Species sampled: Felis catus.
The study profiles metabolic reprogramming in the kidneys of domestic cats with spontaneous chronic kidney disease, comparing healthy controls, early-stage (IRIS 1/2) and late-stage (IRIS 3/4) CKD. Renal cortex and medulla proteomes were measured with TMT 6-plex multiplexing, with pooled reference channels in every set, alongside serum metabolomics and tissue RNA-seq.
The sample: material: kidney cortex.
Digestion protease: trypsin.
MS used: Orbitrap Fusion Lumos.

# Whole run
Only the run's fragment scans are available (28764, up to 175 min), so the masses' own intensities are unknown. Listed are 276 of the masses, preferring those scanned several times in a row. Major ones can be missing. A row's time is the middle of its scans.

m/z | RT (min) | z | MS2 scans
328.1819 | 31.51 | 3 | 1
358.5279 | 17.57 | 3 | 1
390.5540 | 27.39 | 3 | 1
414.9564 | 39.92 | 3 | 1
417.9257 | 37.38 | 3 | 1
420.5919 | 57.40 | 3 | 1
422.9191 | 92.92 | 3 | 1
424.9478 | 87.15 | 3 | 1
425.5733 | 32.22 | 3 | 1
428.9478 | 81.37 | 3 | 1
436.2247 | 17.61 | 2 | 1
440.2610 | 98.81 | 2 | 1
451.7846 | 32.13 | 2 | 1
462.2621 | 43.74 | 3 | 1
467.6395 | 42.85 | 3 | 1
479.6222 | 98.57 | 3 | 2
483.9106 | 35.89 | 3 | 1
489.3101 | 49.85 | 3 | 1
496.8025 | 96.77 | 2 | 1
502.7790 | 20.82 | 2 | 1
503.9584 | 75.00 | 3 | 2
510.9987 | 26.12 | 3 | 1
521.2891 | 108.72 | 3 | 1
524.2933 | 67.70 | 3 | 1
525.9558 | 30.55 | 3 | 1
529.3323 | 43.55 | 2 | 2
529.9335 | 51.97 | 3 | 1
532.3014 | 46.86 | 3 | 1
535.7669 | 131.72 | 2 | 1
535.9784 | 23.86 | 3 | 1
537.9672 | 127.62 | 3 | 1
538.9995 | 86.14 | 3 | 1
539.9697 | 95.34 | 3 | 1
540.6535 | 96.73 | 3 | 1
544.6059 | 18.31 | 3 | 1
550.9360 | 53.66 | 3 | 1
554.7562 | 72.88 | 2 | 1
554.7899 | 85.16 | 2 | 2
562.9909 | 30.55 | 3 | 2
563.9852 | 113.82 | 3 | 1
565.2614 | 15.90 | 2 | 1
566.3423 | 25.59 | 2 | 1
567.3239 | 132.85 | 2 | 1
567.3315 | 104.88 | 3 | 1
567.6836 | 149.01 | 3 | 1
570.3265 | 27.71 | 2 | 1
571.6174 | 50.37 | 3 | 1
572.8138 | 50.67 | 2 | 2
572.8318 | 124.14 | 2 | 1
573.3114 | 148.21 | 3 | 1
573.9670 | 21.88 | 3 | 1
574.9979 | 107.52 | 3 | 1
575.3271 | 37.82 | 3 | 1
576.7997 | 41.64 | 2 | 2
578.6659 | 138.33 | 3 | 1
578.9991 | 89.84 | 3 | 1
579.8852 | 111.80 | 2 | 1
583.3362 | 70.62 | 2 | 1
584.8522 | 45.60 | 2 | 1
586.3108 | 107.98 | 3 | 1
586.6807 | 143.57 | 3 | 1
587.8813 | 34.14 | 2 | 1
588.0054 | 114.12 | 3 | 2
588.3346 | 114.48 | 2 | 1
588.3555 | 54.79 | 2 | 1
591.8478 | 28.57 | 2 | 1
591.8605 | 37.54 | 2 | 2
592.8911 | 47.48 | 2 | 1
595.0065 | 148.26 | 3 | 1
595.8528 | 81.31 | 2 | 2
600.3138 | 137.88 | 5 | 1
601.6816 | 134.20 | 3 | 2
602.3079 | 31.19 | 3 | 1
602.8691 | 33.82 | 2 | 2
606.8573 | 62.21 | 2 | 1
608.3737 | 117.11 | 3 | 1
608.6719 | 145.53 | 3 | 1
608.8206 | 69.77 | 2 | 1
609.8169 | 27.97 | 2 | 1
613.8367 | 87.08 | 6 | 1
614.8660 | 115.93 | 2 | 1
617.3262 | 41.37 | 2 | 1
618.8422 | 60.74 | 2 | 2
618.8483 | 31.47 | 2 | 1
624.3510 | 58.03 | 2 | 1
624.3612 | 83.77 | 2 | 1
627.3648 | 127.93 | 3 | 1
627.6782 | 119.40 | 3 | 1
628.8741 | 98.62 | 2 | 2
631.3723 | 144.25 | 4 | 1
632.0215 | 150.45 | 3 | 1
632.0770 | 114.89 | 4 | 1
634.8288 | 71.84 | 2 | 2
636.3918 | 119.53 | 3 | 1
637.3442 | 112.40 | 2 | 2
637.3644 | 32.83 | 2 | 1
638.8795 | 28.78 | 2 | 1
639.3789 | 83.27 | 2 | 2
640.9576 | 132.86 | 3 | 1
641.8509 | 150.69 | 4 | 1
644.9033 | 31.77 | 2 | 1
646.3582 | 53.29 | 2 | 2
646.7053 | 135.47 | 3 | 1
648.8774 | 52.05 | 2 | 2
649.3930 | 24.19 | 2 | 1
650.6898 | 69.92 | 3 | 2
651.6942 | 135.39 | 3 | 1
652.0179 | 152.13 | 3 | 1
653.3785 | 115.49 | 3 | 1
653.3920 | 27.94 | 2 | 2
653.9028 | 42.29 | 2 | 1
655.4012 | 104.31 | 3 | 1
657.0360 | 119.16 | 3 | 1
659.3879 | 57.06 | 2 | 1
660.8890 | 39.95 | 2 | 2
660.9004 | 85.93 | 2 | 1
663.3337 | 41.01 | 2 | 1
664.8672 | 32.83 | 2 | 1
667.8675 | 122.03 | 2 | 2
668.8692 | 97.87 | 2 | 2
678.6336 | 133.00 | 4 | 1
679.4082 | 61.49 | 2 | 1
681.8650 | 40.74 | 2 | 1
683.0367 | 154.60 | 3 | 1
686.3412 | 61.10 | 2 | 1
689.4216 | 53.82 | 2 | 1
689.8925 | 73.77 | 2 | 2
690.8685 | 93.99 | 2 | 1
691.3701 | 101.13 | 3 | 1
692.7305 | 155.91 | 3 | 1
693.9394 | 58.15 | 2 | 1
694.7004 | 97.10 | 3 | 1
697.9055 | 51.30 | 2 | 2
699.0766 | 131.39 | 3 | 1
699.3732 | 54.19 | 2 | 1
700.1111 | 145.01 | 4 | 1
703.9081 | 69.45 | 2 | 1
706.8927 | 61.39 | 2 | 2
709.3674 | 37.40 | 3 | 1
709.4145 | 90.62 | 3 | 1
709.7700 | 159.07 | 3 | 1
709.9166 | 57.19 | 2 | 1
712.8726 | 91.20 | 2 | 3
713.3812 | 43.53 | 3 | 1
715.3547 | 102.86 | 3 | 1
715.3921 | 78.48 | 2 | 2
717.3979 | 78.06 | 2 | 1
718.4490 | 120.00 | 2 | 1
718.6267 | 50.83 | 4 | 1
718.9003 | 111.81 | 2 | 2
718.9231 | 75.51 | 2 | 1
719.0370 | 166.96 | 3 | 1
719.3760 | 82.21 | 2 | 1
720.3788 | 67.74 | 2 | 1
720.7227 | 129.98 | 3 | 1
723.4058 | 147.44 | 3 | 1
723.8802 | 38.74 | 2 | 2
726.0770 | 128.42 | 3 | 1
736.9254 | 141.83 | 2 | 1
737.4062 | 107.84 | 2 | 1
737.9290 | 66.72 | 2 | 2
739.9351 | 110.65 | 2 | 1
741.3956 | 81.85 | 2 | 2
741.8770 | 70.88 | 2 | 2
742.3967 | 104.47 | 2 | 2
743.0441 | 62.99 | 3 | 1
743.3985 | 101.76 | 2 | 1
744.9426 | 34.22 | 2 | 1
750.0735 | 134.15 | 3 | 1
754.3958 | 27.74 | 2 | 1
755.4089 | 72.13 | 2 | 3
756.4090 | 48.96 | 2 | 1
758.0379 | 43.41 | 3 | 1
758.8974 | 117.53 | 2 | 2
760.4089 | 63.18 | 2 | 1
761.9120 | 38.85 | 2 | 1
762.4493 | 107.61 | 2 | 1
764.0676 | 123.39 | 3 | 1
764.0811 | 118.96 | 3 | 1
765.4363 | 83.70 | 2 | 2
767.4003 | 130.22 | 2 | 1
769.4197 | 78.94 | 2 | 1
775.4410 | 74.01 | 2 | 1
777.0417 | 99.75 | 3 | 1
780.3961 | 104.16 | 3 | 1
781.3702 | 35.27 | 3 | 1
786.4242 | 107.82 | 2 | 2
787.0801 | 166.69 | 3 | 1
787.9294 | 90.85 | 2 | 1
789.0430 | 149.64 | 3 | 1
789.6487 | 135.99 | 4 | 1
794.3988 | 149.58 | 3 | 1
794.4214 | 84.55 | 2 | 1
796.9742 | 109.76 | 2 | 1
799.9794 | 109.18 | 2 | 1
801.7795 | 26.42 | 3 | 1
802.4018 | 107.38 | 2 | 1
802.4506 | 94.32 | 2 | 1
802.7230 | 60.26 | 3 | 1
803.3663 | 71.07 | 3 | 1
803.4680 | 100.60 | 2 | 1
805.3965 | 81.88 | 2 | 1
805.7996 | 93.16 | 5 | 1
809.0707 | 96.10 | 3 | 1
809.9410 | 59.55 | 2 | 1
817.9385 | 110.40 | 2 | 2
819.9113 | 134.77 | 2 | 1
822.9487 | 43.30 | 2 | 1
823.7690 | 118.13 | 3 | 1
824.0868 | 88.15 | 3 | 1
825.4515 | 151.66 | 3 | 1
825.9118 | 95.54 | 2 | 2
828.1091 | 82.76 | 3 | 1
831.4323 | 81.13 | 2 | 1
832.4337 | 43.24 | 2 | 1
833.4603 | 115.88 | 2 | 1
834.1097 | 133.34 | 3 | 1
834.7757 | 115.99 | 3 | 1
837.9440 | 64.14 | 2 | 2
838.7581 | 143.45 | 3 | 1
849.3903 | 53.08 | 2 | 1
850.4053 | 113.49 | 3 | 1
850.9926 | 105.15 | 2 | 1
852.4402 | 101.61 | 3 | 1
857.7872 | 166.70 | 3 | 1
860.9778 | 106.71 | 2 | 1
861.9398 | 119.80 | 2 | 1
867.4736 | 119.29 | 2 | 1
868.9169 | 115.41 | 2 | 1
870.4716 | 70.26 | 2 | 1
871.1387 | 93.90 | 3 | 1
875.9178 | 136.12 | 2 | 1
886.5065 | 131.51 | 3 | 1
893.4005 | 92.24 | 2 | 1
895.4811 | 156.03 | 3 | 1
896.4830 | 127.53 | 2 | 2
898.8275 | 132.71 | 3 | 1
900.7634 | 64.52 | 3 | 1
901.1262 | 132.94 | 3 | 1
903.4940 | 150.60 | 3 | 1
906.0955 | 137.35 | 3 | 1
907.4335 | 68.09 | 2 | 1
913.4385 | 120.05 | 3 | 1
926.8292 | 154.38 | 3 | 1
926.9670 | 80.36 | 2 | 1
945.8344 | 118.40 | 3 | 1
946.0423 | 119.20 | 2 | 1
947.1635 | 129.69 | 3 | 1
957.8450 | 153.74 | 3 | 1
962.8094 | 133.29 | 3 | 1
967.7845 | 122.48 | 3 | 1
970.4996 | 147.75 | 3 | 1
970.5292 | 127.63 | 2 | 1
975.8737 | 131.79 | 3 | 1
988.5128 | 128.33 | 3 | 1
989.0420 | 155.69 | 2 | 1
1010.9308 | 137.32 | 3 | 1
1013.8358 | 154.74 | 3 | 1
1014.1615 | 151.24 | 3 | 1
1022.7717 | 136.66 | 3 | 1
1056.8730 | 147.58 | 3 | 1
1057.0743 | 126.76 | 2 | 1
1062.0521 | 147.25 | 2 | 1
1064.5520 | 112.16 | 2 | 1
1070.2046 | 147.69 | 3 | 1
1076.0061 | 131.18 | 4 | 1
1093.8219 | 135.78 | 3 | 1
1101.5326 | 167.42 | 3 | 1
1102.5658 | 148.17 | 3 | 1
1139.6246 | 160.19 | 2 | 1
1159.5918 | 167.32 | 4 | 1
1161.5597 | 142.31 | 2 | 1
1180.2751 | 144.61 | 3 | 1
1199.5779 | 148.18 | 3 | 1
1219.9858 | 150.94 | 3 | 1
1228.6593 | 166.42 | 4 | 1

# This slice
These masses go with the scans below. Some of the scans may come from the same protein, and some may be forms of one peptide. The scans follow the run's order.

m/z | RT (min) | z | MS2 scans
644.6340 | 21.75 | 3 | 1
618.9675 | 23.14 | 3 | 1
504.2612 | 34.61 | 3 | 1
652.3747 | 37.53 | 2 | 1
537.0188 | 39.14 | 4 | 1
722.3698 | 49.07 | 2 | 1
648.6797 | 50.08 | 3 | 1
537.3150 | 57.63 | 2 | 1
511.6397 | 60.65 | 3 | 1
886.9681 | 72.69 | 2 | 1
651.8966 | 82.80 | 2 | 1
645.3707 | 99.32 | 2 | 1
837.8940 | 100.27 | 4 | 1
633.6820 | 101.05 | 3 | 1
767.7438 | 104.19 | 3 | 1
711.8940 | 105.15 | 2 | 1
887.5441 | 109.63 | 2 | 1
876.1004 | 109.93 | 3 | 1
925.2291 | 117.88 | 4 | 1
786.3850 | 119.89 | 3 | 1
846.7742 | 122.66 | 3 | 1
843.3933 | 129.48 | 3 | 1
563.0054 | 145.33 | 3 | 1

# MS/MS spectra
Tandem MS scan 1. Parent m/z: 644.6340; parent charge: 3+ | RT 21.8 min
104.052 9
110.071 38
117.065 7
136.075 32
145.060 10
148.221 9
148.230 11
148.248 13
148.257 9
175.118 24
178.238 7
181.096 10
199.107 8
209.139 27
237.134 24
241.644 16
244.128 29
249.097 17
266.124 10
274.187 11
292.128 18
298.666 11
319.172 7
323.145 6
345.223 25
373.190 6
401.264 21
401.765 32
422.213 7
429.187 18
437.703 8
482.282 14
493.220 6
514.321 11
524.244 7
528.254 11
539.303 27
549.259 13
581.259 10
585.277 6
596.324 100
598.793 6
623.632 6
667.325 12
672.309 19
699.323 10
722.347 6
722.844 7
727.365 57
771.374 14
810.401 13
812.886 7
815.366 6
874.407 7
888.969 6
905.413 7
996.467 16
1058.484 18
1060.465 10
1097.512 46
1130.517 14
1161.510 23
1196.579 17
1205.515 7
Peak annotations: 175.12 y1 +R; 274.19 y2 +V; 345.22 y3 +A; 482.28 y4 +H; 241.64 y4++; 539.30 y5 +G; 596.32 y6 +G; 298.67 y6++; 727.37 y7 +M; 874.41 y8 +M[Oxidation]; 437.70 y8++; 1060.47 y10 +GE; 1161.51 y11 +T; 581.26 y11++; 699.32 y13++ +HV; 145.06 b2 +SG; 244.13 b3 +V; 672.31 b6 +YQH; 771.37 b7 +V; 1058.48 b10 +TGE; 1205.52 b11 +M[Oxidation]; 810.40 y8-CH4SO; 429.19 y8-NH3++; 493.22 y9-H2O++; 996.47 y10-CH4SO; 1097.51 y11-CH4SO; 549.26 y11-CH4SO++; 1196.58 y12-CH4SO; 667.33 y13-CH4SO++; 117.07 a2; 209.14 internal HV-CO; 237.13 internal HV; 266.12 internal QH; 292.13 internal YQ; 323.15 internal GGHA; 528.25 internal VYQH; 104.05 M immonium; 110.07 H immonium; 136.08 Y immonium
Putative peptide: SGVYQHVTGEM[Oxidation]MGGHAVR
P(correct): 95%
Also possible: n/a

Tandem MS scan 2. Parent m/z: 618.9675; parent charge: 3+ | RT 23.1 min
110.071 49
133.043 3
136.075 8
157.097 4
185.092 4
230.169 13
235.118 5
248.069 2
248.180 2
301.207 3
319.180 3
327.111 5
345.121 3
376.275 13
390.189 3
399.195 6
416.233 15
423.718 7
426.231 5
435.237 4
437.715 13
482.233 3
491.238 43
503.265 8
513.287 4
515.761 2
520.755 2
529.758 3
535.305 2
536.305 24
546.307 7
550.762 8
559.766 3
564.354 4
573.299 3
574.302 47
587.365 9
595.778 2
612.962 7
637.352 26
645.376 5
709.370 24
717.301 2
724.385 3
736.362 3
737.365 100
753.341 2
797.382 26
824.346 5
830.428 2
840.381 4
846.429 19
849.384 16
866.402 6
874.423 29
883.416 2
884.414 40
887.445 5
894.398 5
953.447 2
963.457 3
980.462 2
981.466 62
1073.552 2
Peak annotations: 376.28 y1 +K[TMT6plex]; 536.31 y2 +C[Carbamidomethyl]; 637.35 y3 +T; 319.18 y3++; 797.38 y4 +C[Carbamidomethyl]; 399.20 y4++; 884.41 y5 +S; 981.47 y6 +P; 491.24 y6++; 559.77 y7++ +H; 301.21 b1 +[TMT6plex]-A; 416.23 b2 +D; 503.27 b3 +S; 574.30 b4 +A; 737.37 b5 +Y; 874.42 b6 +H; 437.72 b6++; 529.76 b8++ +PS; 390.19 y4-H2O++; 866.40 y5-H2O; 963.46 y6-H2O; 482.23 y6-H2O++; 550.76 y7-H2O++; 520.76 b8-H2O++; 546.31 a4; 709.37 a5; 846.43 a6; 612.96 precursor-H2O+++; 157.10 internal PS-CO; 185.09 internal PS; 235.12 internal HP; 248.07 internal SC[Carbamidomethyl]; 327.11 internal PSC[Carbamidomethyl]-H2O; 345.12 internal PSC[Carbamidomethyl]; 110.07 H immonium; 133.04 C(cam) immonium; 136.08 Y immonium; 230.17 intact tag
Putative peptide: [TMT6plex]-ADSAYHPSC[Carbamidomethyl]TC[Carbamidomethyl]K[TMT6plex]
P(correct): 99%
Also possible: n/a

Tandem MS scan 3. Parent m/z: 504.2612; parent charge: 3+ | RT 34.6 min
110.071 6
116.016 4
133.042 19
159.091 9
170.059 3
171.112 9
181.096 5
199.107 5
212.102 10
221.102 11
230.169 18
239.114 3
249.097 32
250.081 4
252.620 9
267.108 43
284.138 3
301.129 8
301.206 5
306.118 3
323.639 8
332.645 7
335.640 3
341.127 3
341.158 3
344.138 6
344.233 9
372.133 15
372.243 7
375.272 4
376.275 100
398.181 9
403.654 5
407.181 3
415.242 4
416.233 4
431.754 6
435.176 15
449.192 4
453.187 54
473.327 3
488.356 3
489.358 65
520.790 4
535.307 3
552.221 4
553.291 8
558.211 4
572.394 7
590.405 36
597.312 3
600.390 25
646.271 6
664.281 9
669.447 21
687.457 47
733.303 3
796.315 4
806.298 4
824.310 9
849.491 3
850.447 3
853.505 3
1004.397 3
Peak annotations: 376.28 y1 +K[TMT6plex]; 489.36 y2 +I; 590.41 y3 +T; 687.46 y4 +P; 344.23 y4++; 267.11 b2 +EH; 453.19 b3 +W; 664.28 b5 +PN; 332.65 b5++; 824.31 b6 +C[Carbamidomethyl]; 572.39 y3-H2O; 669.45 y4-H2O; 415.24 y5-H2O++; 520.79 y7-H2O++; 249.10 b2-H2O; 435.18 b3-H2O; 646.27 b5-H2O; 323.64 b5-H2O++; 806.30 b6-H2O; 403.65 b6-H2O++; 1004.40 b8-H2O; 239.11 a2; 796.32 a6; 171.11 internal PT-CO; 181.10 internal PT-H2O; 199.11 internal PT; 212.10 internal PN; 284.14 internal WP; 372.13 internal PNC[Carbamidomethyl]; 398.18 internal WPN; 558.21 internal WPNC[Carbamidomethyl]; 110.07 H immonium; 133.04 C(cam) immonium; 159.09 W immonium; 230.17 intact tag
Putative peptide: EHWPNC[Carbamidomethyl]PTIK[TMT6plex]
P(correct): 99%
Also possible: n/a

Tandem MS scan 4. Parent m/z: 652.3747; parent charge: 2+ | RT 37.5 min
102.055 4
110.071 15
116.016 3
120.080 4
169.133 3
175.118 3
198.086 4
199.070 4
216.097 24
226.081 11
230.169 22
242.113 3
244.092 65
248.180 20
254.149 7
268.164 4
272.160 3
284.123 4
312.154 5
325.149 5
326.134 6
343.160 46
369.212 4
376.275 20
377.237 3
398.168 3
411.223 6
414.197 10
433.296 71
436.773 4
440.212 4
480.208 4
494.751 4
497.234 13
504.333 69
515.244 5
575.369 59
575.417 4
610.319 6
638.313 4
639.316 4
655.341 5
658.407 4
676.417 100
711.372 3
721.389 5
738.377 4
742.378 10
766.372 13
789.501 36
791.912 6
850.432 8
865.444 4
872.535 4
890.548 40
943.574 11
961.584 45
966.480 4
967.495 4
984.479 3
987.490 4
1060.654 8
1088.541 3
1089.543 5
Peak annotations: 376.28 y1 +K[TMT6plex]; 433.30 y2 +G; 504.33 y3 +A; 575.37 y4 +A; 676.42 y5 +T; 789.50 y6 +L; 890.55 y7 +T; 961.58 y8 +A; 1060.65 y9 +V; 244.09 b2 +NE; 343.16 b3 +V; 414.20 b4 +A; 515.24 b5 +T; 658.41 y5-H2O; 872.54 y7-H2O; 436.77 y7-H2O++; 943.57 y8-H2O; 226.08 b2-H2O; 325.15 b3-H2O; 326.13 b3-NH3; 497.23 b5-H2O; 610.32 b6-H2O; 216.10 a2; 254.15 internal VAT-H2O; 272.16 internal VAT; 102.06 E immonium; 230.17 intact tag
Putative peptide: NEVATLTAAGK[TMT6plex]
P(correct): 99%
Also possible: n/a

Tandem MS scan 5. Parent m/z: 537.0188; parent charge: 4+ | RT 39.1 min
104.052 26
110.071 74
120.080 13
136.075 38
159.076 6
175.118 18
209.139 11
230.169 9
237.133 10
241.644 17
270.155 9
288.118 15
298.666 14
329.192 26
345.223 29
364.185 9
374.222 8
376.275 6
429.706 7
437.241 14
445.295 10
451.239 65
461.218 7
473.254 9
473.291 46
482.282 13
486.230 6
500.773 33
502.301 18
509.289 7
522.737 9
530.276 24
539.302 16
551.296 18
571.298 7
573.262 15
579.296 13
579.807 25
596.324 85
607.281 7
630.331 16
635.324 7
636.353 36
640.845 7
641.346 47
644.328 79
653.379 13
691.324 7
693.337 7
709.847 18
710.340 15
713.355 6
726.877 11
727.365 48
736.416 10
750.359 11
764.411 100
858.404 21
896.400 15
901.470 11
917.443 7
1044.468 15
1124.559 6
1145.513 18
Compared with scan 1, the neutral mass is about 213.17 Da heavier. The peaks in common include that scan's y1, y3, y4, y4++, y5, y6, y6++ and y7.
Peak annotations: 175.12 y1 +R; 345.22 y3 +AV; 482.28 y4 +H; 241.64 y4++; 539.30 y5 +G; 270.16 y5++; 596.32 y6 +G; 298.67 y6++; 727.37 y7 +M; 364.19 y7++; 858.40 y8 +M; 429.71 y8++; 1044.47 y10 +GE; 522.74 y10++; 1145.51 y11 +T; 573.26 y11++; 691.32 y13++ +HV; 461.22 y13+++; 374.22 b2 +[TMT6plex]-SG; 473.29 b3 +V; 636.35 b4 +Y; 764.41 b5 +Q; 901.47 b6 +H; 451.24 b6++; 500.77 b7++ +V; 551.30 b8++ +T; 579.81 b9++ +G; 644.33 b10++ +E; 709.85 b11++ +M; 579.30 y6-NH3; 710.34 y7-NH3; 571.30 b9-NH3++; 635.32 b10-H2O++; 445.30 a3; 736.42 a5; 159.08 internal TG; 209.14 internal HV-CO; 237.13 internal HV; 288.12 internal TGE; 104.05 M immonium; 110.07 H immonium; 136.08 Y immonium; 230.17 intact tag
Putative peptide: [TMT6plex]-SGVYQHVTGEMMGGHAVR
P(correct): 99%
Also possible: n/a

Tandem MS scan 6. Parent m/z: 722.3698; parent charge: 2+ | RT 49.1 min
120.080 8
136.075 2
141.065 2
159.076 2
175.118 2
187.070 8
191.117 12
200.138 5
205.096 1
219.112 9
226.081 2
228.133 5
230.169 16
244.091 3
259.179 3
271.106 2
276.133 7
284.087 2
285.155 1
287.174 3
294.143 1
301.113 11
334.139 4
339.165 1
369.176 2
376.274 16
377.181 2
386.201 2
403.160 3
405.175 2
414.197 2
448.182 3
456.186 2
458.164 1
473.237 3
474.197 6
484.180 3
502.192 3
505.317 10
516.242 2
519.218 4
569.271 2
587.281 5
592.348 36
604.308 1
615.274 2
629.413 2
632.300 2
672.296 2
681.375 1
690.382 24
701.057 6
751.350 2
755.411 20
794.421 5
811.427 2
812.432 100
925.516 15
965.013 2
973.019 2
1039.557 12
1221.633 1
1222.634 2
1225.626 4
Peak annotations: 376.27 y1 +K[TMT6plex]; 505.32 y2 +E; 592.35 y3 +S; 755.41 y4 +Y; 812.43 y5 +G; 925.52 y6 +I; 1039.56 y7 +N; 1225.63 y9 +GE; 219.11 b2 +AF; 276.13 b3 +G; 405.18 b4 +E; 519.22 b5 +N; 632.30 b6 +I; 794.42 y5-H2O; 604.31 y9-H2O++; 502.19 b5-NH3; 615.27 b6-NH3; 672.30 b7-NH3; 191.12 a2; 377.18 a4; 159.08 internal GE-CO; 187.07 internal GE; 200.14 internal NI-CO; 205.10 internal FG; 226.08 internal EN-H2O; 228.13 internal NI; 244.09 internal EN; 285.16 internal NIG; 301.11 internal GEN; 334.14 internal FGE; 414.20 internal GENI; 448.18 internal FGEN; 120.08 F immonium; 136.08 Y immonium; 230.17 intact tag
Putative peptide: AFGENIGYSEK[TMT6plex]
P(correct): 99%
Also possible: n/a

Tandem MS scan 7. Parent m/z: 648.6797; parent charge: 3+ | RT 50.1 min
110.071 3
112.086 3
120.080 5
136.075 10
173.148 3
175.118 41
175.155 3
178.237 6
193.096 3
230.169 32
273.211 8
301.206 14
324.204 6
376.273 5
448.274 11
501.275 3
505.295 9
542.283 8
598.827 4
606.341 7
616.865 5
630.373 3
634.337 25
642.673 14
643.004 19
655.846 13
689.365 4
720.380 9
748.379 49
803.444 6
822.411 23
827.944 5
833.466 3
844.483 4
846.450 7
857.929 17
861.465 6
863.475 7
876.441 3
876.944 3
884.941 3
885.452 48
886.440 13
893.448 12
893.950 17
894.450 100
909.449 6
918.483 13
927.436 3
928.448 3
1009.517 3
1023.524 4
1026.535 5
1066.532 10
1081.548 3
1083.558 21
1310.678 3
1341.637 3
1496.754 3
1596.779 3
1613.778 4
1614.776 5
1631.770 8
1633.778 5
Peak annotations: 175.12 y1 +R; 324.20 y3++ +K[TMT6plex]D; 863.48 y5 +SE; 1026.54 y6 +Y; 1083.56 y7 +G; 542.28 y7++; 598.83 y8++ +I; 1310.68 y9 +N; 655.85 y9++; 1496.75 y11 +GE; 822.41 y12++ +F; 301.21 b1 +[TMT6plex]-A; 448.27 b2 +F; 505.30 b3 +G; 634.34 b4 +E; 748.38 b5 +N; 861.47 b6 +I; 918.48 b7 +G; 1081.55 b8 +Y; 827.94 b11++ +SEK[TMT6plex]; 885.45 b12++ +D; 630.37 y3-NH3; 846.45 y5-NH3; 1009.52 y6-NH3; 1066.53 y7-NH3; 876.94 b12-NH3++; 273.21 a1; 606.34 a4; 720.38 a5; 833.47 a6; 642.67 precursor-H2O+++; 643.00 precursor-NH3+++; 689.37 internal SEK[TMT6plex]D; 112.09 R-NH3 immonium; 120.08 F immonium; 136.08 Y immonium; 230.17 intact tag
Putative peptide: [TMT6plex]-AFGENIGYSEK[TMT6plex]DR
P(correct): 99%
Also possible: n/a

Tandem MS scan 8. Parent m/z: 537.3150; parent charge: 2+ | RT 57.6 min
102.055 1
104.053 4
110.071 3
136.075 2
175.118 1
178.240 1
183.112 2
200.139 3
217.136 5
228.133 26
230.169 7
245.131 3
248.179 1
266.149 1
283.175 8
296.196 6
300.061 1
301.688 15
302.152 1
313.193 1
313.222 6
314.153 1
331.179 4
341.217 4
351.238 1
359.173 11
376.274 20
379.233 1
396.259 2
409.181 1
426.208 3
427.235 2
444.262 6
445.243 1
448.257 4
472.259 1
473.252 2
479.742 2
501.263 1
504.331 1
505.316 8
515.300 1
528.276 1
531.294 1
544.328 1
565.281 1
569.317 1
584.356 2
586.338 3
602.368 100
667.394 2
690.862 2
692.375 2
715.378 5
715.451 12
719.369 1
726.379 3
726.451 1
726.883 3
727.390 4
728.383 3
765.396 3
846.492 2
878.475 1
Peak annotations: 376.27 y1 +K[TMT6plex]; 505.32 y2 +E; 602.37 y3 +P; 715.45 y4 +L; 846.49 y5 +M; 228.13 b3 +GGI; 359.17 b4 +M; 472.26 b5 +L; 584.36 y3-H2O; 200.14 a3; 331.18 a4; 444.26 a5; 217.14 internal IM-CO; 245.13 internal IM; 302.15 internal GIM; 102.06 E immonium; 104.05 M immonium; 230.17 intact tag
Putative peptide: GGIMLPEK[TMT6plex]
P(correct): 99%
Also possible: n/a

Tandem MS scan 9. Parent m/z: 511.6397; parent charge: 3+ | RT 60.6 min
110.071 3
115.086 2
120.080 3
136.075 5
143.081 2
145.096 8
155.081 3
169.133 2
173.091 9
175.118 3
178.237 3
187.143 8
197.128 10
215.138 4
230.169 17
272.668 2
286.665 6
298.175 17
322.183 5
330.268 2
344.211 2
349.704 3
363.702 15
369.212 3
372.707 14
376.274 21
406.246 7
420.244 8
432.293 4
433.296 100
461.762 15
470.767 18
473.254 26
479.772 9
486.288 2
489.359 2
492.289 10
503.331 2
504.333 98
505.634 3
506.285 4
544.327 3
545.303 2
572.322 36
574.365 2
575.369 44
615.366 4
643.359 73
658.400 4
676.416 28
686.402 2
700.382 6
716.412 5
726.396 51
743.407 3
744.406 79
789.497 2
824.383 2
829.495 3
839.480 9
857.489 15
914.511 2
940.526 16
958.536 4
Compared with scan 4, the neutral mass is about 229.16 Da heavier. Shared peaks include that scan's y1, y2, y3, y4, y5 and y6. Shifted by that mass: that scan's b2 to 473.25, b3 to 572.32, b4 to 643.36, b5 to 744.41.
Peak annotations: 376.27 y1 +K[TMT6plex]; 433.30 y2 +G; 504.33 y3 +A; 575.37 y4 +A; 676.42 y5 +T; 789.50 y6 +L; 344.21 b1 +[TMT6plex]-N; 473.25 b2 +E; 572.32 b3 +V; 643.36 b4 +A; 744.41 b5 +T; 857.49 b6 +L; 958.54 b7 +T; 658.40 y5-H2O; 726.40 b5-H2O; 839.48 b6-H2O; 940.53 b7-H2O; 544.33 a3; 615.37 a4; 716.41 a5; 829.50 a6; 505.63 precursor-H2O+++; 115.09 internal AA-CO; 143.08 internal AA; 145.10 internal AT-CO; 155.08 internal AT-H2O; 173.09 internal AT; 187.14 internal TL-CO; 197.13 internal TL-H2O; 215.14 internal TL; 230.17 intact tag
Putative peptide: [TMT6plex]-NEVATLTAAGK[TMT6plex]
P(correct): 99%
Also possible: n/a

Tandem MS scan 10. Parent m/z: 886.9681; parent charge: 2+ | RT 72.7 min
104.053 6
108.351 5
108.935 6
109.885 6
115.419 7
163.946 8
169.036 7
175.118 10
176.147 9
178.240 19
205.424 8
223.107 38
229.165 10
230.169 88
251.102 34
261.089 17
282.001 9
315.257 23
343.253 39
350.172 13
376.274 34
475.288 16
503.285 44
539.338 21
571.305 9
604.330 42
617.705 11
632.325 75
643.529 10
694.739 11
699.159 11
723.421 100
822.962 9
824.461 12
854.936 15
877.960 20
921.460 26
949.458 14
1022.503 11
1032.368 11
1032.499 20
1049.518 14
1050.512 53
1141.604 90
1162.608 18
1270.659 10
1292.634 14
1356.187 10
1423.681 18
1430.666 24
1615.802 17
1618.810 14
Peak annotations: 376.27 y1 +K[TMT6plex]; 539.34 y2 +Y; 723.42 y4 +PS; 824.46 y5 +T; 1141.60 y8 +PGY; 571.31 y8++; 1270.66 y9 +E; 1430.67 y10 +C[Carbamidomethyl]; 343.25 b1 +[TMT6plex]-I; 503.29 b2 +C[Carbamidomethyl]; 632.33 b3 +E; 949.46 b6 +PGY; 1050.51 b7 +T; 1032.50 b7-H2O; 315.26 a1; 475.29 a2; 604.33 a3; 921.46 a6; 877.96 precursor-H2O++; 223.11 internal SY-CO; 251.10 internal SY; 230.17 intact tag
Putative peptide: [TMT6plex]-IC[Carbamidomethyl]EPGYTPSYK[TMT6plex]
P(correct): 99%
Also possible: n/a

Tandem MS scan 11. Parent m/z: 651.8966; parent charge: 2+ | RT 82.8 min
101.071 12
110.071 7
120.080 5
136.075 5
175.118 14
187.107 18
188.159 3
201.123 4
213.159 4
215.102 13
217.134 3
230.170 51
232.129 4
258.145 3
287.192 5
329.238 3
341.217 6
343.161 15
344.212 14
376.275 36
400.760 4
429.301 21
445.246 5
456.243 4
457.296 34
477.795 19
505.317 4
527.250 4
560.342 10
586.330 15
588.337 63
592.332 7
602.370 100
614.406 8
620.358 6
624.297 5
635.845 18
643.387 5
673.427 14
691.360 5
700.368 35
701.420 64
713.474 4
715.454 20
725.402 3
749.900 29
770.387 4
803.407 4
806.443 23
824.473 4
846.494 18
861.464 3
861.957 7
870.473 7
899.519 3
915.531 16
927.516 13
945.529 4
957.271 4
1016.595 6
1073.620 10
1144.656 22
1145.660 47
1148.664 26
Against scan 8, the neutral mass is about 229.16 Da heavier. Shared peaks include scan 8's y1, y2, y3, y4 and y5. Shifted by that mass: that scan's b3 to 457.30, b4 to 588.34, b5 to 701.42.
Peak annotations: 376.28 y1 +K[TMT6plex]; 505.32 y2 +E; 602.37 y3 +P; 715.45 y4 +L; 846.49 y5 +M; 1016.60 y7 +GI; 287.19 b1 +[TMT6plex]-G; 344.21 b2 +G; 457.30 b3 +I; 588.34 b4 +M; 701.42 b5 +L; 927.52 b7 +PE; 429.30 a3; 560.34 a4; 673.43 a5; 899.52 a7; 643.39 precursor-NH3++; 230.17 intact tag
Putative peptide: [TMT6plex]-GGIMLPEK[TMT6plex]
P(correct): 99%
Also possible: n/a

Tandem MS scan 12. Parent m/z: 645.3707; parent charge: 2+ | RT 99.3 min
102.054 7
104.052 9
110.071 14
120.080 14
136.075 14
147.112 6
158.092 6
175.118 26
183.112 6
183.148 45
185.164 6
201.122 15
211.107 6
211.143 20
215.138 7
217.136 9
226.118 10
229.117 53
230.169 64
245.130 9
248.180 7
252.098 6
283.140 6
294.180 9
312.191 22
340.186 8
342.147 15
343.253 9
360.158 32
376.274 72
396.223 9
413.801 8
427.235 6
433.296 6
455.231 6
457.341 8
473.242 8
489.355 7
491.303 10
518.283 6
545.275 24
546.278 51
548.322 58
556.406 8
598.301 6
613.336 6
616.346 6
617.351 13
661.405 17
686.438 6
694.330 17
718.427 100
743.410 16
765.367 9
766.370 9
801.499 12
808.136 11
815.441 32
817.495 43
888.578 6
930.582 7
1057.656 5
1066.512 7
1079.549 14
Peak annotations: 376.27 y1 +K[TMT6plex]; 491.30 y2 +D; 548.32 y3 +G; 661.41 y4 +I; 718.43 y5 +G; 817.50 y6 +V; 930.58 y7 +L; 229.12 b2 +EV; 360.16 b3 +M; 473.24 b4 +L; 211.11 b2-H2O; 342.15 b3-H2O; 455.23 b4-H2O; 102.05 a1; 201.12 a2; 217.14 internal ML-CO; 245.13 internal ML; 104.05 M immonium; 230.17 intact tag
Putative peptide: EVMLVGIGDK[TMT6plex]
P(correct): 99%
Also possible: n/a

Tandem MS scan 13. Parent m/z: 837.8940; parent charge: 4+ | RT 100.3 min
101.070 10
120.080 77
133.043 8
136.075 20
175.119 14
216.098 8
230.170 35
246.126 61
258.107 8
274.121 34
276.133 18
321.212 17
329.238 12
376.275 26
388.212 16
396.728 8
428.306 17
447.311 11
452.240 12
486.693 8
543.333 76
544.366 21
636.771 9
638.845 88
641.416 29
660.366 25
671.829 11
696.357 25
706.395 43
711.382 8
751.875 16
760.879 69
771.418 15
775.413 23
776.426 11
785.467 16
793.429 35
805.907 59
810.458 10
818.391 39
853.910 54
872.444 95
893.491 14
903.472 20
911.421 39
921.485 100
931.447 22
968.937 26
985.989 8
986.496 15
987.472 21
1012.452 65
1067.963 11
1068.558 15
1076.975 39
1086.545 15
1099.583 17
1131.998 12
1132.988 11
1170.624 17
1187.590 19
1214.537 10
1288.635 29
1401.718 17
Peak annotations: 376.28 y1 +K[TMT6plex]; 447.31 y2 +A; 544.37 y3 +P; 641.42 y4 +P; 321.21 y4++; 785.47 y6 +SG; 638.85 y10++; 696.36 y11++ +D; 760.88 y12++ +E; 818.39 y13++ +D; 853.91 y14++ +A; 911.42 y15++ +D; 968.94 y16++ +D; 1012.45 y17++ +S; 1076.98 y18++ +E; 1214.54 y20++ +FQ; 329.24 b1 +[TMT6plex]-V; 428.31 b2 +V; 543.33 b3 +D; 706.40 b4 +Y; 793.43 b5 +S; 921.49 b6 +Q; 1068.56 b7 +F; 751.88 y12-H2O++; 1067.96 y18-H2O++; 1132.00 y19-H2O++; 775.41 b5-H2O; 903.47 b6-H2O; 893.49 a6; 216.10 internal SQ; 258.11 internal QE; 276.13 internal QF; 101.07 Q immonium; 120.08 F immonium; 136.08 Y immonium; 230.17 intact tag
Putative peptide: [TMT6plex]-VVDYSQFQESDDADEDYGRDSGPPAK[TMT6plex]
P(correct): 99%
Also possible: n/a

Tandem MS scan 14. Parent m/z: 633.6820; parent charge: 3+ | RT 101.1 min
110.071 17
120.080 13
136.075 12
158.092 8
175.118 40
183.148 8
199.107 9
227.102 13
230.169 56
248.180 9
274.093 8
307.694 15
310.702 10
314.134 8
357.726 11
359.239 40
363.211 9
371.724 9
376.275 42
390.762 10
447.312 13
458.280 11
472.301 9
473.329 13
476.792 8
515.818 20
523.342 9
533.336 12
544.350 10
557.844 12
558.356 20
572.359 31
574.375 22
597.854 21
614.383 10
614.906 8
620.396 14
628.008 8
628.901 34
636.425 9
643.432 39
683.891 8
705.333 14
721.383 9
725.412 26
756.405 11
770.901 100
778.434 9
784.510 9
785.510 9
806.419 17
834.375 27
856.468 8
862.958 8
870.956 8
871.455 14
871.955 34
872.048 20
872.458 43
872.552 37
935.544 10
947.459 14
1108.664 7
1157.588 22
Peak annotations: 175.12 y1 +R; 359.24 y3 +AL; 705.33 y6 +AC[Carbamidomethyl]D; 834.38 y7 +E; 947.46 y8 +L; 1157.59 y10 +PL; 721.38 y12++ +RQ; 458.28 b2 +[TMT6plex]-LD; 614.38 b3 +R; 307.69 b3++; 371.72 b4++ +Q; 476.79 b6++ +PL; 533.34 b7++ +L; 597.85 b8++ +E; 770.90 b11++ +AC[Carbamidomethyl]D; 806.42 b12++ +A; 862.96 b13++ +L; 158.09 y1-NH3; 725.41 b4-NH3; 363.21 b4-NH3++; 935.54 b6-NH3; 628.01 precursor-NH3+++; 230.17 intact tag
Putative peptide: [TMT6plex]-LDRQPLLEAC[Carbamidomethyl]DALR
P(correct): 99%
Also possible: n/a

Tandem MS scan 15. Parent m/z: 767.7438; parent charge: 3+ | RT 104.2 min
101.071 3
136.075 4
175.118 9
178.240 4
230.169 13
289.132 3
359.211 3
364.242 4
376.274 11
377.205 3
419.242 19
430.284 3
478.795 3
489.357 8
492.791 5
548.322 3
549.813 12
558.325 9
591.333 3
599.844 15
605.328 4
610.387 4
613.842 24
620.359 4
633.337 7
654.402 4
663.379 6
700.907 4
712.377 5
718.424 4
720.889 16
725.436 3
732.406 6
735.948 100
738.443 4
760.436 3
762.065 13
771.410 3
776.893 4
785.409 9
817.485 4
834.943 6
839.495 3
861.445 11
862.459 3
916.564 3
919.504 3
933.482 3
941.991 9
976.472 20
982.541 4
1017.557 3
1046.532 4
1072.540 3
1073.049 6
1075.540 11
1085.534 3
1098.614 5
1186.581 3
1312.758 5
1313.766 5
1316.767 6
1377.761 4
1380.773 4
Peak annotations: 175.12 y1 +R; 419.24 y3 +IM; 633.34 y5 +VD; 732.41 y6 +V; 861.45 y7 +E; 976.47 y8 +D; 1075.54 y9 +V; 492.79 b6++; 1098.61 b7 +N; 549.81 b7++; 613.84 b8++ +Q; 663.38 b9++ +V; 720.89 b10++ +D; 785.41 b11++ +E; 834.94 b12++ +V; 941.99 b14++ +VD; 289.13 y2-NH3; 1186.58 y10-NH3; 610.39 b3-NH3; 738.44 b4-NH3; 839.50 b5-NH3; 605.33 b8-NH3++; 712.38 b10-NH3++; 776.89 b11-NH3++; 933.48 b14-NH3++; 762.07 precursor-NH3+++; 101.07 Q immonium; 230.17 intact tag
Putative peptide: [TMT6plex]-RLQQTQNQVDEVVDIMR
P(correct): 99%
Also possible: n/a

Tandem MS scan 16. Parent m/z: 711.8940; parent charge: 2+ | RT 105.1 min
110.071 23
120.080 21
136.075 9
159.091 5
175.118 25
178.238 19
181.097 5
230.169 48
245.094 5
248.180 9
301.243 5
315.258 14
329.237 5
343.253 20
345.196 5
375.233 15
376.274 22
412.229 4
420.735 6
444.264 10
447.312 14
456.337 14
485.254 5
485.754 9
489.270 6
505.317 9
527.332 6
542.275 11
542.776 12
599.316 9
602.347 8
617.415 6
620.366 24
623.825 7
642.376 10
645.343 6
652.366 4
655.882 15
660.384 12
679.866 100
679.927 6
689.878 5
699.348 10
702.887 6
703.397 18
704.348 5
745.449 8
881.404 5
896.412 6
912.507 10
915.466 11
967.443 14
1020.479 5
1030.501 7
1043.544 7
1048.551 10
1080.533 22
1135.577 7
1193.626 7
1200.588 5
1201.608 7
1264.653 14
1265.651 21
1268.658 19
Peak annotations: 175.12 y1 +R; 375.23 y3 +SL; 896.41 y8; 967.44 y9 +A; 1080.53 y10 +I; 343.25 b1 +[TMT6plex]-L; 456.34 b2 +I; 745.45 b5 +ASM; 1048.55 b8 +TSD; 1135.58 b9 +S; 315.26 a1; 702.89 precursor-H2O++; 230.17 intact tag
Putative peptide: [TMT6plex]-LIASMTSDSLR
P(correct): 99%
Also possible: n/a

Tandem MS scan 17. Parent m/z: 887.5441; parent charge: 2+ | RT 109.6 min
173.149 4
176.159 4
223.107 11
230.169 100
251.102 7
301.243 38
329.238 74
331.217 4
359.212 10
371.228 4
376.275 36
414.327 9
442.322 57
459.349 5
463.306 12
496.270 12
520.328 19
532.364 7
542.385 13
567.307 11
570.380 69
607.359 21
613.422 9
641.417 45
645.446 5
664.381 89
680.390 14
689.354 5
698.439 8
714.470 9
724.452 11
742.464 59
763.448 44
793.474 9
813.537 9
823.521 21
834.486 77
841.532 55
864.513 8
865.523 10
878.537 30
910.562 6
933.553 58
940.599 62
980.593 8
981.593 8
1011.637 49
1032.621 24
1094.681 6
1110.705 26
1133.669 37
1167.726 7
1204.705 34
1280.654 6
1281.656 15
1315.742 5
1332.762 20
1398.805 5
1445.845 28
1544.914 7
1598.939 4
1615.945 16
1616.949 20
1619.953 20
Peak annotations: 376.28 y1 +K[TMT6plex]; 463.31 y2 +S; 520.33 y3 +G; 607.36 y4 +S; 664.38 y5 +G; 763.45 y6 +V; 834.49 y7 +A; 933.55 y8 +V; 1032.62 y9 +V; 1133.67 y10 +T; 1204.71 y11 +A; 1332.76 y12 +Q; 1445.85 y13 +L; 329.24 b1 +[TMT6plex]-V; 442.32 b2 +L; 570.38 b3 +Q; 641.42 b4 +A; 742.46 b5 +T; 841.53 b6 +V; 940.60 b7 +V; 1011.64 b8 +A; 1110.71 b9 +V; 1167.73 b10 +G; 1398.81 b13 +SGS; 1315.74 y12-NH3; 724.45 b5-H2O; 823.52 b6-H2O; 301.24 a1; 414.33 a2; 542.39 a3; 613.42 a4; 714.47 a5; 813.54 a6; 878.54 precursor-H2O++; 371.23 internal ATVV; 230.17 intact tag
Putative peptide: [TMT6plex]-VLQATVVAVGSGSK[TMT6plex]
P(correct): 99%
Also possible: n/a

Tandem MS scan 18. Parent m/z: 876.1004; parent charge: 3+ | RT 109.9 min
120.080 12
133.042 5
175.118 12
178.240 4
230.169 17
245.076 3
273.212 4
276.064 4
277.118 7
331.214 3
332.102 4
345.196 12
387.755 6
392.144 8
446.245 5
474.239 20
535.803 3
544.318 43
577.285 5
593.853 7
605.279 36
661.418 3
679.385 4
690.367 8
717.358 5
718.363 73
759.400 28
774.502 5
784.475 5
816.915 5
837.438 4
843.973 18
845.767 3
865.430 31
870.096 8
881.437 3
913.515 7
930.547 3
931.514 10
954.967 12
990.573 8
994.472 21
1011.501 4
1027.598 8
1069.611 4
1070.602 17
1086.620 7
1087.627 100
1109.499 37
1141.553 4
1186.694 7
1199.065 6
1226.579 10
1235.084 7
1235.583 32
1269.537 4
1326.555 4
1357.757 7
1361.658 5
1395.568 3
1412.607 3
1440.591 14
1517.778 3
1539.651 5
Peak annotations: 175.12 y1 +R; 661.42 y3 +K[TMT6plex]E; 331.21 y3++; 774.50 y4 +I; 387.76 y4++; 990.57 y6 +SE; 1087.63 y7 +P; 544.32 y7++; 1186.69 y8 +V; 593.85 y8++; 1357.76 y10 +GN; 679.39 y10++; 1517.78 y11 +C[Carbamidomethyl]; 759.40 y11++; 816.92 y12++ +D; 881.44 y13++ +E; 954.97 y14++ +F; 1011.50 y15++ +I; 1141.55 y17++ +EM; 345.20 b1 +[TMT6plex]-D; 474.24 b2 +E; 605.28 b3 +M; 718.36 b4 +I; 865.43 b5 +F; 994.47 b6 +E; 1109.50 b7 +D; 1269.54 b8 +C[Carbamidomethyl]; 1326.56 b9 +G; 1440.59 b10 +N; 1539.65 b11 +V; 1226.58 b17++; 1069.61 y7-H2O; 1070.60 y7-NH3; 535.80 y7-NH3++; 446.25 a2; 577.29 a3; 690.37 a4; 837.44 a5; 1412.61 a10; 870.10 precursor-H2O+++; 245.08 internal ED; 276.06 internal DC[Carbamidomethyl]; 277.12 internal FE; 332.10 internal C[Carbamidomethyl]GN; 392.14 internal FED; 784.48 internal PSEIK[TMT6plex]; 913.52 internal PSEIK[TMT6plex]E; 120.08 F immonium; 133.04 C(cam) immonium; 230.17 intact tag
Putative peptide: [TMT6plex]-DEMIFEDC[Carbamidomethyl]GNVPSEIK[TMT6plex]ER
P(correct): 99%
Also possible: n/a

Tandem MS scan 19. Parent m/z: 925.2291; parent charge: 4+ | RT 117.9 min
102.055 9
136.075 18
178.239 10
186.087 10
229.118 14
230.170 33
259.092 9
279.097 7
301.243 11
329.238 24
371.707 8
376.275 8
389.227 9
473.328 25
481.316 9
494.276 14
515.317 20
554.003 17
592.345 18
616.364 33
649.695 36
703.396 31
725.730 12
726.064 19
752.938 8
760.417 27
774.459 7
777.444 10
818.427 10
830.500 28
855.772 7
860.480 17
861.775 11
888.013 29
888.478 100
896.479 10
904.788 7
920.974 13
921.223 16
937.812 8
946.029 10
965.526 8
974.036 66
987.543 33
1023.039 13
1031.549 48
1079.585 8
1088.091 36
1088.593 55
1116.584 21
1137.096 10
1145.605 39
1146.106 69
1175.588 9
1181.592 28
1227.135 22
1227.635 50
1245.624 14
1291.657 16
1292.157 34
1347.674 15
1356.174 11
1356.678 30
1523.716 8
Peak annotations: 376.28 y1 +K[TMT6plex]; 473.33 y2 +P; 481.32 y4++ +MK[TMT6plex]; 830.50 y10++; 554.00 y10+++; 888.01 y11++ +D; 592.35 y11+++; 974.04 y13++ +GD; 649.70 y13+++; 1031.55 y14++ +D; 1088.09 y15++ +L; 725.73 y15+++; 1145.61 y16++ +D; 1227.14 y17++ +Y; 818.43 y17+++; 1291.66 y18++ +E; 1356.17 y19++ +E; 329.24 b1 +[TMT6plex]-V; 515.32 b2 +W; 616.36 b3 +T; 703.40 b4 +S; 760.42 b5 +G; 888.48 b6 +Q; 987.54 b7 +V; 1116.58 b8 +E; 1245.62 b9 +E; 1523.72 b11 +YD; 965.53 y13-NH3++; 1023.04 y14-NH3++; 1079.59 y15-NH3++; 1137.10 y16-NH3++; 1347.67 y19-NH3++; 301.24 a1; 860.48 a6; 1088.59 a8; 920.97 precursor-NH3++++; 186.09 internal GQ; 229.12 internal VE; 259.09 internal EE; 279.10 internal YD; 102.06 E immonium; 136.08 Y immonium; 230.17 intact tag; 726.06 y15+++ isotope; 921.22 precursor-NH3++++ isotope; 1146.11 y16++ isotope; 1227.64 y17++ isotope; 1292.16 y18++ isotope; 1356.68 y19++ isotope
Putative peptide: [TMT6plex]-VWTSGQVEEYDLDGDDINSRVEMK[TMT6plex]PK[TMT6plex]
P(correct): 99%
Also possible: n/a

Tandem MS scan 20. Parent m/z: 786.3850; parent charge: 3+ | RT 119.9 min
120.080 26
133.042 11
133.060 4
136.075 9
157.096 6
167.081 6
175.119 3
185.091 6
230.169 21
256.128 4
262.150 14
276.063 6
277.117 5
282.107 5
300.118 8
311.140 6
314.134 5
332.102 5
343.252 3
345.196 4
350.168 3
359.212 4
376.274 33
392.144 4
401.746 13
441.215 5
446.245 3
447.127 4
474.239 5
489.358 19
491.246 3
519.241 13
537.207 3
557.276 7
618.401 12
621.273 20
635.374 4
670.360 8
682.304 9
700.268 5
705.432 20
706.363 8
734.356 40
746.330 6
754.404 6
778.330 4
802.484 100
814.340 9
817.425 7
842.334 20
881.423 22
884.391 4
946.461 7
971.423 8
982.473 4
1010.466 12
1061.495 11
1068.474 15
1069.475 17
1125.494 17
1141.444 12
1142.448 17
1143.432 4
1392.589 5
Peak annotations: 376.27 y1 +K[TMT6plex]; 489.36 y2 +I; 618.40 y3 +E; 705.43 y4 +S; 802.48 y5 +P; 401.75 y5++; 345.20 b1 +[TMT6plex]-D; 474.24 b2 +E; 621.27 b3 +M[Oxidation]; 734.36 b4 +I; 881.42 b5 +F; 1010.47 b6 +E; 1125.49 b7 +D; 557.28 b3-CH4SO; 670.36 b4-CH4SO; 817.43 b5-CH4SO; 1061.50 b7-CH4SO; 1392.59 b10-CH4SO; 446.25 a2; 706.36 a4; 982.47 a6; 157.10 internal PS-CO; 167.08 internal PS-H2O; 185.09 internal PS; 276.06 internal DC[Carbamidomethyl]; 277.12 internal FE; 314.13 internal PSE; 332.10 internal C[Carbamidomethyl]GN; 392.14 internal FED; 447.13 internal DC[Carbamidomethyl]GN; 120.08 F immonium; 133.04 C(cam) immonium; 230.17 intact tag
Putative peptide: [TMT6plex]-DEM[Oxidation]IFEDC[Carbamidomethyl]GNVPSEIK[TMT6plex]
P(correct): 99%
Also possible: n/a

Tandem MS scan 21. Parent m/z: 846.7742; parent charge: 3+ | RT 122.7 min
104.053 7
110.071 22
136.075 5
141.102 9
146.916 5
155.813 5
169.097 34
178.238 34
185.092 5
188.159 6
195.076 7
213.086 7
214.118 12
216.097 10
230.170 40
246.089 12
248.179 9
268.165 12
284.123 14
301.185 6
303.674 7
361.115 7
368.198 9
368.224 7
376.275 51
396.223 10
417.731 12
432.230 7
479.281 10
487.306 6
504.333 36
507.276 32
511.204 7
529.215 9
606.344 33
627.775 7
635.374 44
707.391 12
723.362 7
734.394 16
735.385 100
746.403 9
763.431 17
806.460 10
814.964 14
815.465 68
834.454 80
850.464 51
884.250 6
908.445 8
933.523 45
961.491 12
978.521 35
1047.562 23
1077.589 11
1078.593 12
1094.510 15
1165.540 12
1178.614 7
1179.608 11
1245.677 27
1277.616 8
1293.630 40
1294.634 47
Peak annotations: 376.28 y1 +K[TMT6plex]; 504.33 y2 +Q; 635.37 y3 +M; 763.43 y4 +Q; 850.46 y5 +S; 978.52 y6 +Q; 1077.59 y7 +V; 1245.68 y9 +PA; 507.28 b3 +[TMT6plex]-GGY; 606.34 b4 +V; 735.39 b5 +E; 834.45 b6 +V; 933.52 b7 +V; 1047.56 b8 +N; 1178.61 b9 +M; 1293.63 b10 +D; 487.31 y2-NH3; 746.40 y4-NH3; 961.49 y6-NH3; 479.28 a3; 707.39 a5; 806.46 a6; 141.10 internal PA-CO; 169.10 internal PA; 185.09 internal DP-CO; 213.09 internal DP; 214.12 internal VN; 216.10 internal QS; 246.09 internal NM; 268.17 internal PAV; 284.12 internal DPA; 361.12 internal NMD; 396.22 internal PAVQ; 104.05 M immonium; 136.08 Y immonium; 230.17 intact tag; 1078.59 y7 isotope; 1179.61 b9 isotope; 1294.63 b10 isotope
Putative peptide: [TMT6plex]-GGYVEVVNMDPAVQSQMQK[TMT6plex]
P(correct): 99%
Also possible: n/a

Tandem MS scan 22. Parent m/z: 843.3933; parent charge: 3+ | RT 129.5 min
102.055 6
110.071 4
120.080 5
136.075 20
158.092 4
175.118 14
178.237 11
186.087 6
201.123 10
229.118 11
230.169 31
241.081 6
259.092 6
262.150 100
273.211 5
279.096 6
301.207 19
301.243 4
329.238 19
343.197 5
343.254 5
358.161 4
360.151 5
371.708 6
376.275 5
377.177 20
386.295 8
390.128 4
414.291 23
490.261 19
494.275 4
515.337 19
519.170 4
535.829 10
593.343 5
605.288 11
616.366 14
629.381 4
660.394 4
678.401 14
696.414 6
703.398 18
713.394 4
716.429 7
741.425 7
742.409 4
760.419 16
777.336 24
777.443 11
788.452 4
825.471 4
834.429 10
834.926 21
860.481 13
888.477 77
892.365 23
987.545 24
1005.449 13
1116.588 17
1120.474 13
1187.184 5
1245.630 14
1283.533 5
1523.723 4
Against scan 19, the neutral mass is about 1169.73 Da lighter. Shared peaks include scan 19's b3, b4, b5, b6, b7, b8, b9 and b11.
Peak annotations: 175.12 y1 +R; 262.15 y2 +S; 377.18 y3 +N[Deamidated]; 490.26 y4 +I; 605.29 y5 +D; 777.34 y7 +GD; 892.37 y8 +D; 1005.45 y9 +L; 1120.47 y10 +D; 1283.53 y11 +Y; 329.24 b1 +[TMT6plex]-V; 616.37 b3 +WT; 703.40 b4 +S; 760.42 b5 +G; 888.48 b6 +Q; 987.55 b7 +V; 1116.59 b8 +E; 1245.63 b9 +E; 1523.72 b11 +YD; 158.09 y1-NH3; 360.15 y3-NH3; 742.41 b5-H2O; 301.24 a1; 860.48 a6; 186.09 internal GQ; 201.12 internal VE-CO; 229.12 internal VE; 241.08 internal EE-H2O; 259.09 internal EE; 279.10 internal YD; 358.16 internal VEE; 102.06 E immonium; 136.08 Y immonium; 230.17 intact tag
Putative peptide: [TMT6plex]-VWTSGQVEEYDLDGDDIN[Deamidated]SR
P(correct): 99%
Also possible: n/a

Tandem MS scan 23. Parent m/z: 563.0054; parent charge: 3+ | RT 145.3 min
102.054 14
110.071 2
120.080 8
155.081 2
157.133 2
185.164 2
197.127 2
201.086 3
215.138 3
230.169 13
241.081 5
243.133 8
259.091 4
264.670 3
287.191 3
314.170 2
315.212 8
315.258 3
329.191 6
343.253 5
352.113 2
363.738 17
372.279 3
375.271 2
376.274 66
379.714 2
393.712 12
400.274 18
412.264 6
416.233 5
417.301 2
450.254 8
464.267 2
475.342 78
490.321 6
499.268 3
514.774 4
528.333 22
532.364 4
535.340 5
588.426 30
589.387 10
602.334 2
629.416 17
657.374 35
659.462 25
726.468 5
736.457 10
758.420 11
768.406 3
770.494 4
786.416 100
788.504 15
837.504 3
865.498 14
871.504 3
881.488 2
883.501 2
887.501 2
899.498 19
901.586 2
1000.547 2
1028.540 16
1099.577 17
Peak annotations: 376.27 y1 +K[TMT6plex]; 475.34 y2 +V; 588.43 y3 +L; 659.46 y4 +A; 788.50 y5 +E; 901.59 y6 +I; 287.19 b1 +[TMT6plex]-G; 400.27 b2 +I; 528.33 b3 +Q; 657.37 b4 +E; 786.42 b5 +E; 899.50 b6 +I; 1028.54 b7 +E; 1099.58 b8 +A; 770.49 y5-H2O; 768.41 b5-H2O; 881.49 b6-H2O; 372.28 a2; 758.42 a5; 871.50 a6; 1000.55 a7; 201.09 internal EA; 215.14 internal EI-CO; 241.08 internal EE-H2O; 243.13 internal EI; 259.09 internal EE; 314.17 internal IEA; 102.05 E immonium; 230.17 intact tag
Putative peptide: [TMT6plex]-GIQEEIEALVK[TMT6plex]
P(correct): 99%
Also possible: n/a

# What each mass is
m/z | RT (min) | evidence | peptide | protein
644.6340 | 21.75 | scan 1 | SGVYQHVTGEM[Oxidation]MGGHAVR | CTSB
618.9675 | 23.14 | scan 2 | [TMT6plex]-ADSAYHPSC[Carbamidomethyl]TC[Carbamidomethyl]K[TMT6plex] | CHDH
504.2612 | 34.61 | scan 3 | EHWPNC[Carbamidomethyl]PTIK[TMT6plex] | CTSB
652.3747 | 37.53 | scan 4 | NEVATLTAAGK[TMT6plex] | ATP5F1C
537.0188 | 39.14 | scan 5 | [TMT6plex]-SGVYQHVTGEMMGGHAVR | CTSB
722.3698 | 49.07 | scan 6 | AFGENIGYSEK[TMT6plex] | ATP1B1
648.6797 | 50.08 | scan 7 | [TMT6plex]-AFGENIGYSEK[TMT6plex]DR | ATP1B1
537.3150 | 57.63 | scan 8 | GGIMLPEK[TMT6plex] | 10 kDa heat shock protein, mitochondrial (A0ABI7YC17)
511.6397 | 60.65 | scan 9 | [TMT6plex]-NEVATLTAAGK[TMT6plex] | ATP5F1C
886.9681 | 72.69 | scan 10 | [TMT6plex]-IC[Carbamidomethyl]EPGYTPSYK[TMT6plex] | CTSB
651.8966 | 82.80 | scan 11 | [TMT6plex]-GGIMLPEK[TMT6plex] | 10 kDa heat shock protein, mitochondrial (A0ABI7YC17)
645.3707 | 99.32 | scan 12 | EVMLVGIGDK[TMT6plex] | ATP5F1C
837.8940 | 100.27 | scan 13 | [TMT6plex]-VVDYSQFQESDDADEDYGRDSGPPAK[TMT6plex] | NUCKS1
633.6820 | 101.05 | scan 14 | [TMT6plex]-LDRQPLLEAC[Carbamidomethyl]DALR | CARS2
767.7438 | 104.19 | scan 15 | [TMT6plex]-RLQQTQNQVDEVVDIMR | VAMP3
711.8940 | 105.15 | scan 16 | [TMT6plex]-LIASMTSDSLR | F13A1
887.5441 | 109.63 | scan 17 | [TMT6plex]-VLQATVVAVGSGSK[TMT6plex] | 10 kDa heat shock protein, mitochondrial (A0ABI7YC17)
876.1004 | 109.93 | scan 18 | [TMT6plex]-DEMIFEDC[Carbamidomethyl]GNVPSEIK[TMT6plex]ER | ATP1B1
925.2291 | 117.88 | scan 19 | [TMT6plex]-VWTSGQVEEYDLDGDDINSRVEMK[TMT6plex]PK[TMT6plex] | AQP1
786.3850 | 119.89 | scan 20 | [TMT6plex]-DEM[Oxidation]IFEDC[Carbamidomethyl]GNVPSEIK[TMT6plex] | ATP1B1
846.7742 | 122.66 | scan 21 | [TMT6plex]-GGYVEVVNMDPAVQSQMQK[TMT6plex] | GPT
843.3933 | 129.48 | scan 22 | [TMT6plex]-VWTSGQVEEYDLDGDDIN[Deamidated]SR | AQP1
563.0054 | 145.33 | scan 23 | [TMT6plex]-GIQEEIEALVK[TMT6plex] | DPYSL2

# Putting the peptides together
- Scans 1, 3, 5 and 10: 3 peptides of Cathepsin B (CTSB, A0ABI7WT34). These scans cover residues 88-97, 210-220 and 264-281 of its 339 residues.
- Scans 4, 9 and 12: 2 peptides of ATP synthase subunit gamma (ATP5F1C, A0ABI7YGW2). These scans cover residues 116-136 of its 298 residues.
- Scans 6, 7, 18 and 20: 4 peptides of Sodium/potassium-transporting ATPase subunit beta (ATP1B1, A0ABI7W9M3). These scans cover residues 119-136 and 278-290 of its 303 residues.
- Scans 8, 11 and 17: 2 peptides of 10 kDa heat shock protein, mitochondrial (A0ABI7YC17). These scans cover residues 160-167 and 172-185 of its 233 residues.
- Scans 19 and 22: 2 peptides of Aquaporin-1 (AQP1, A0ABI7XLC5). These scans cover residues 269-294 of its 294 residues.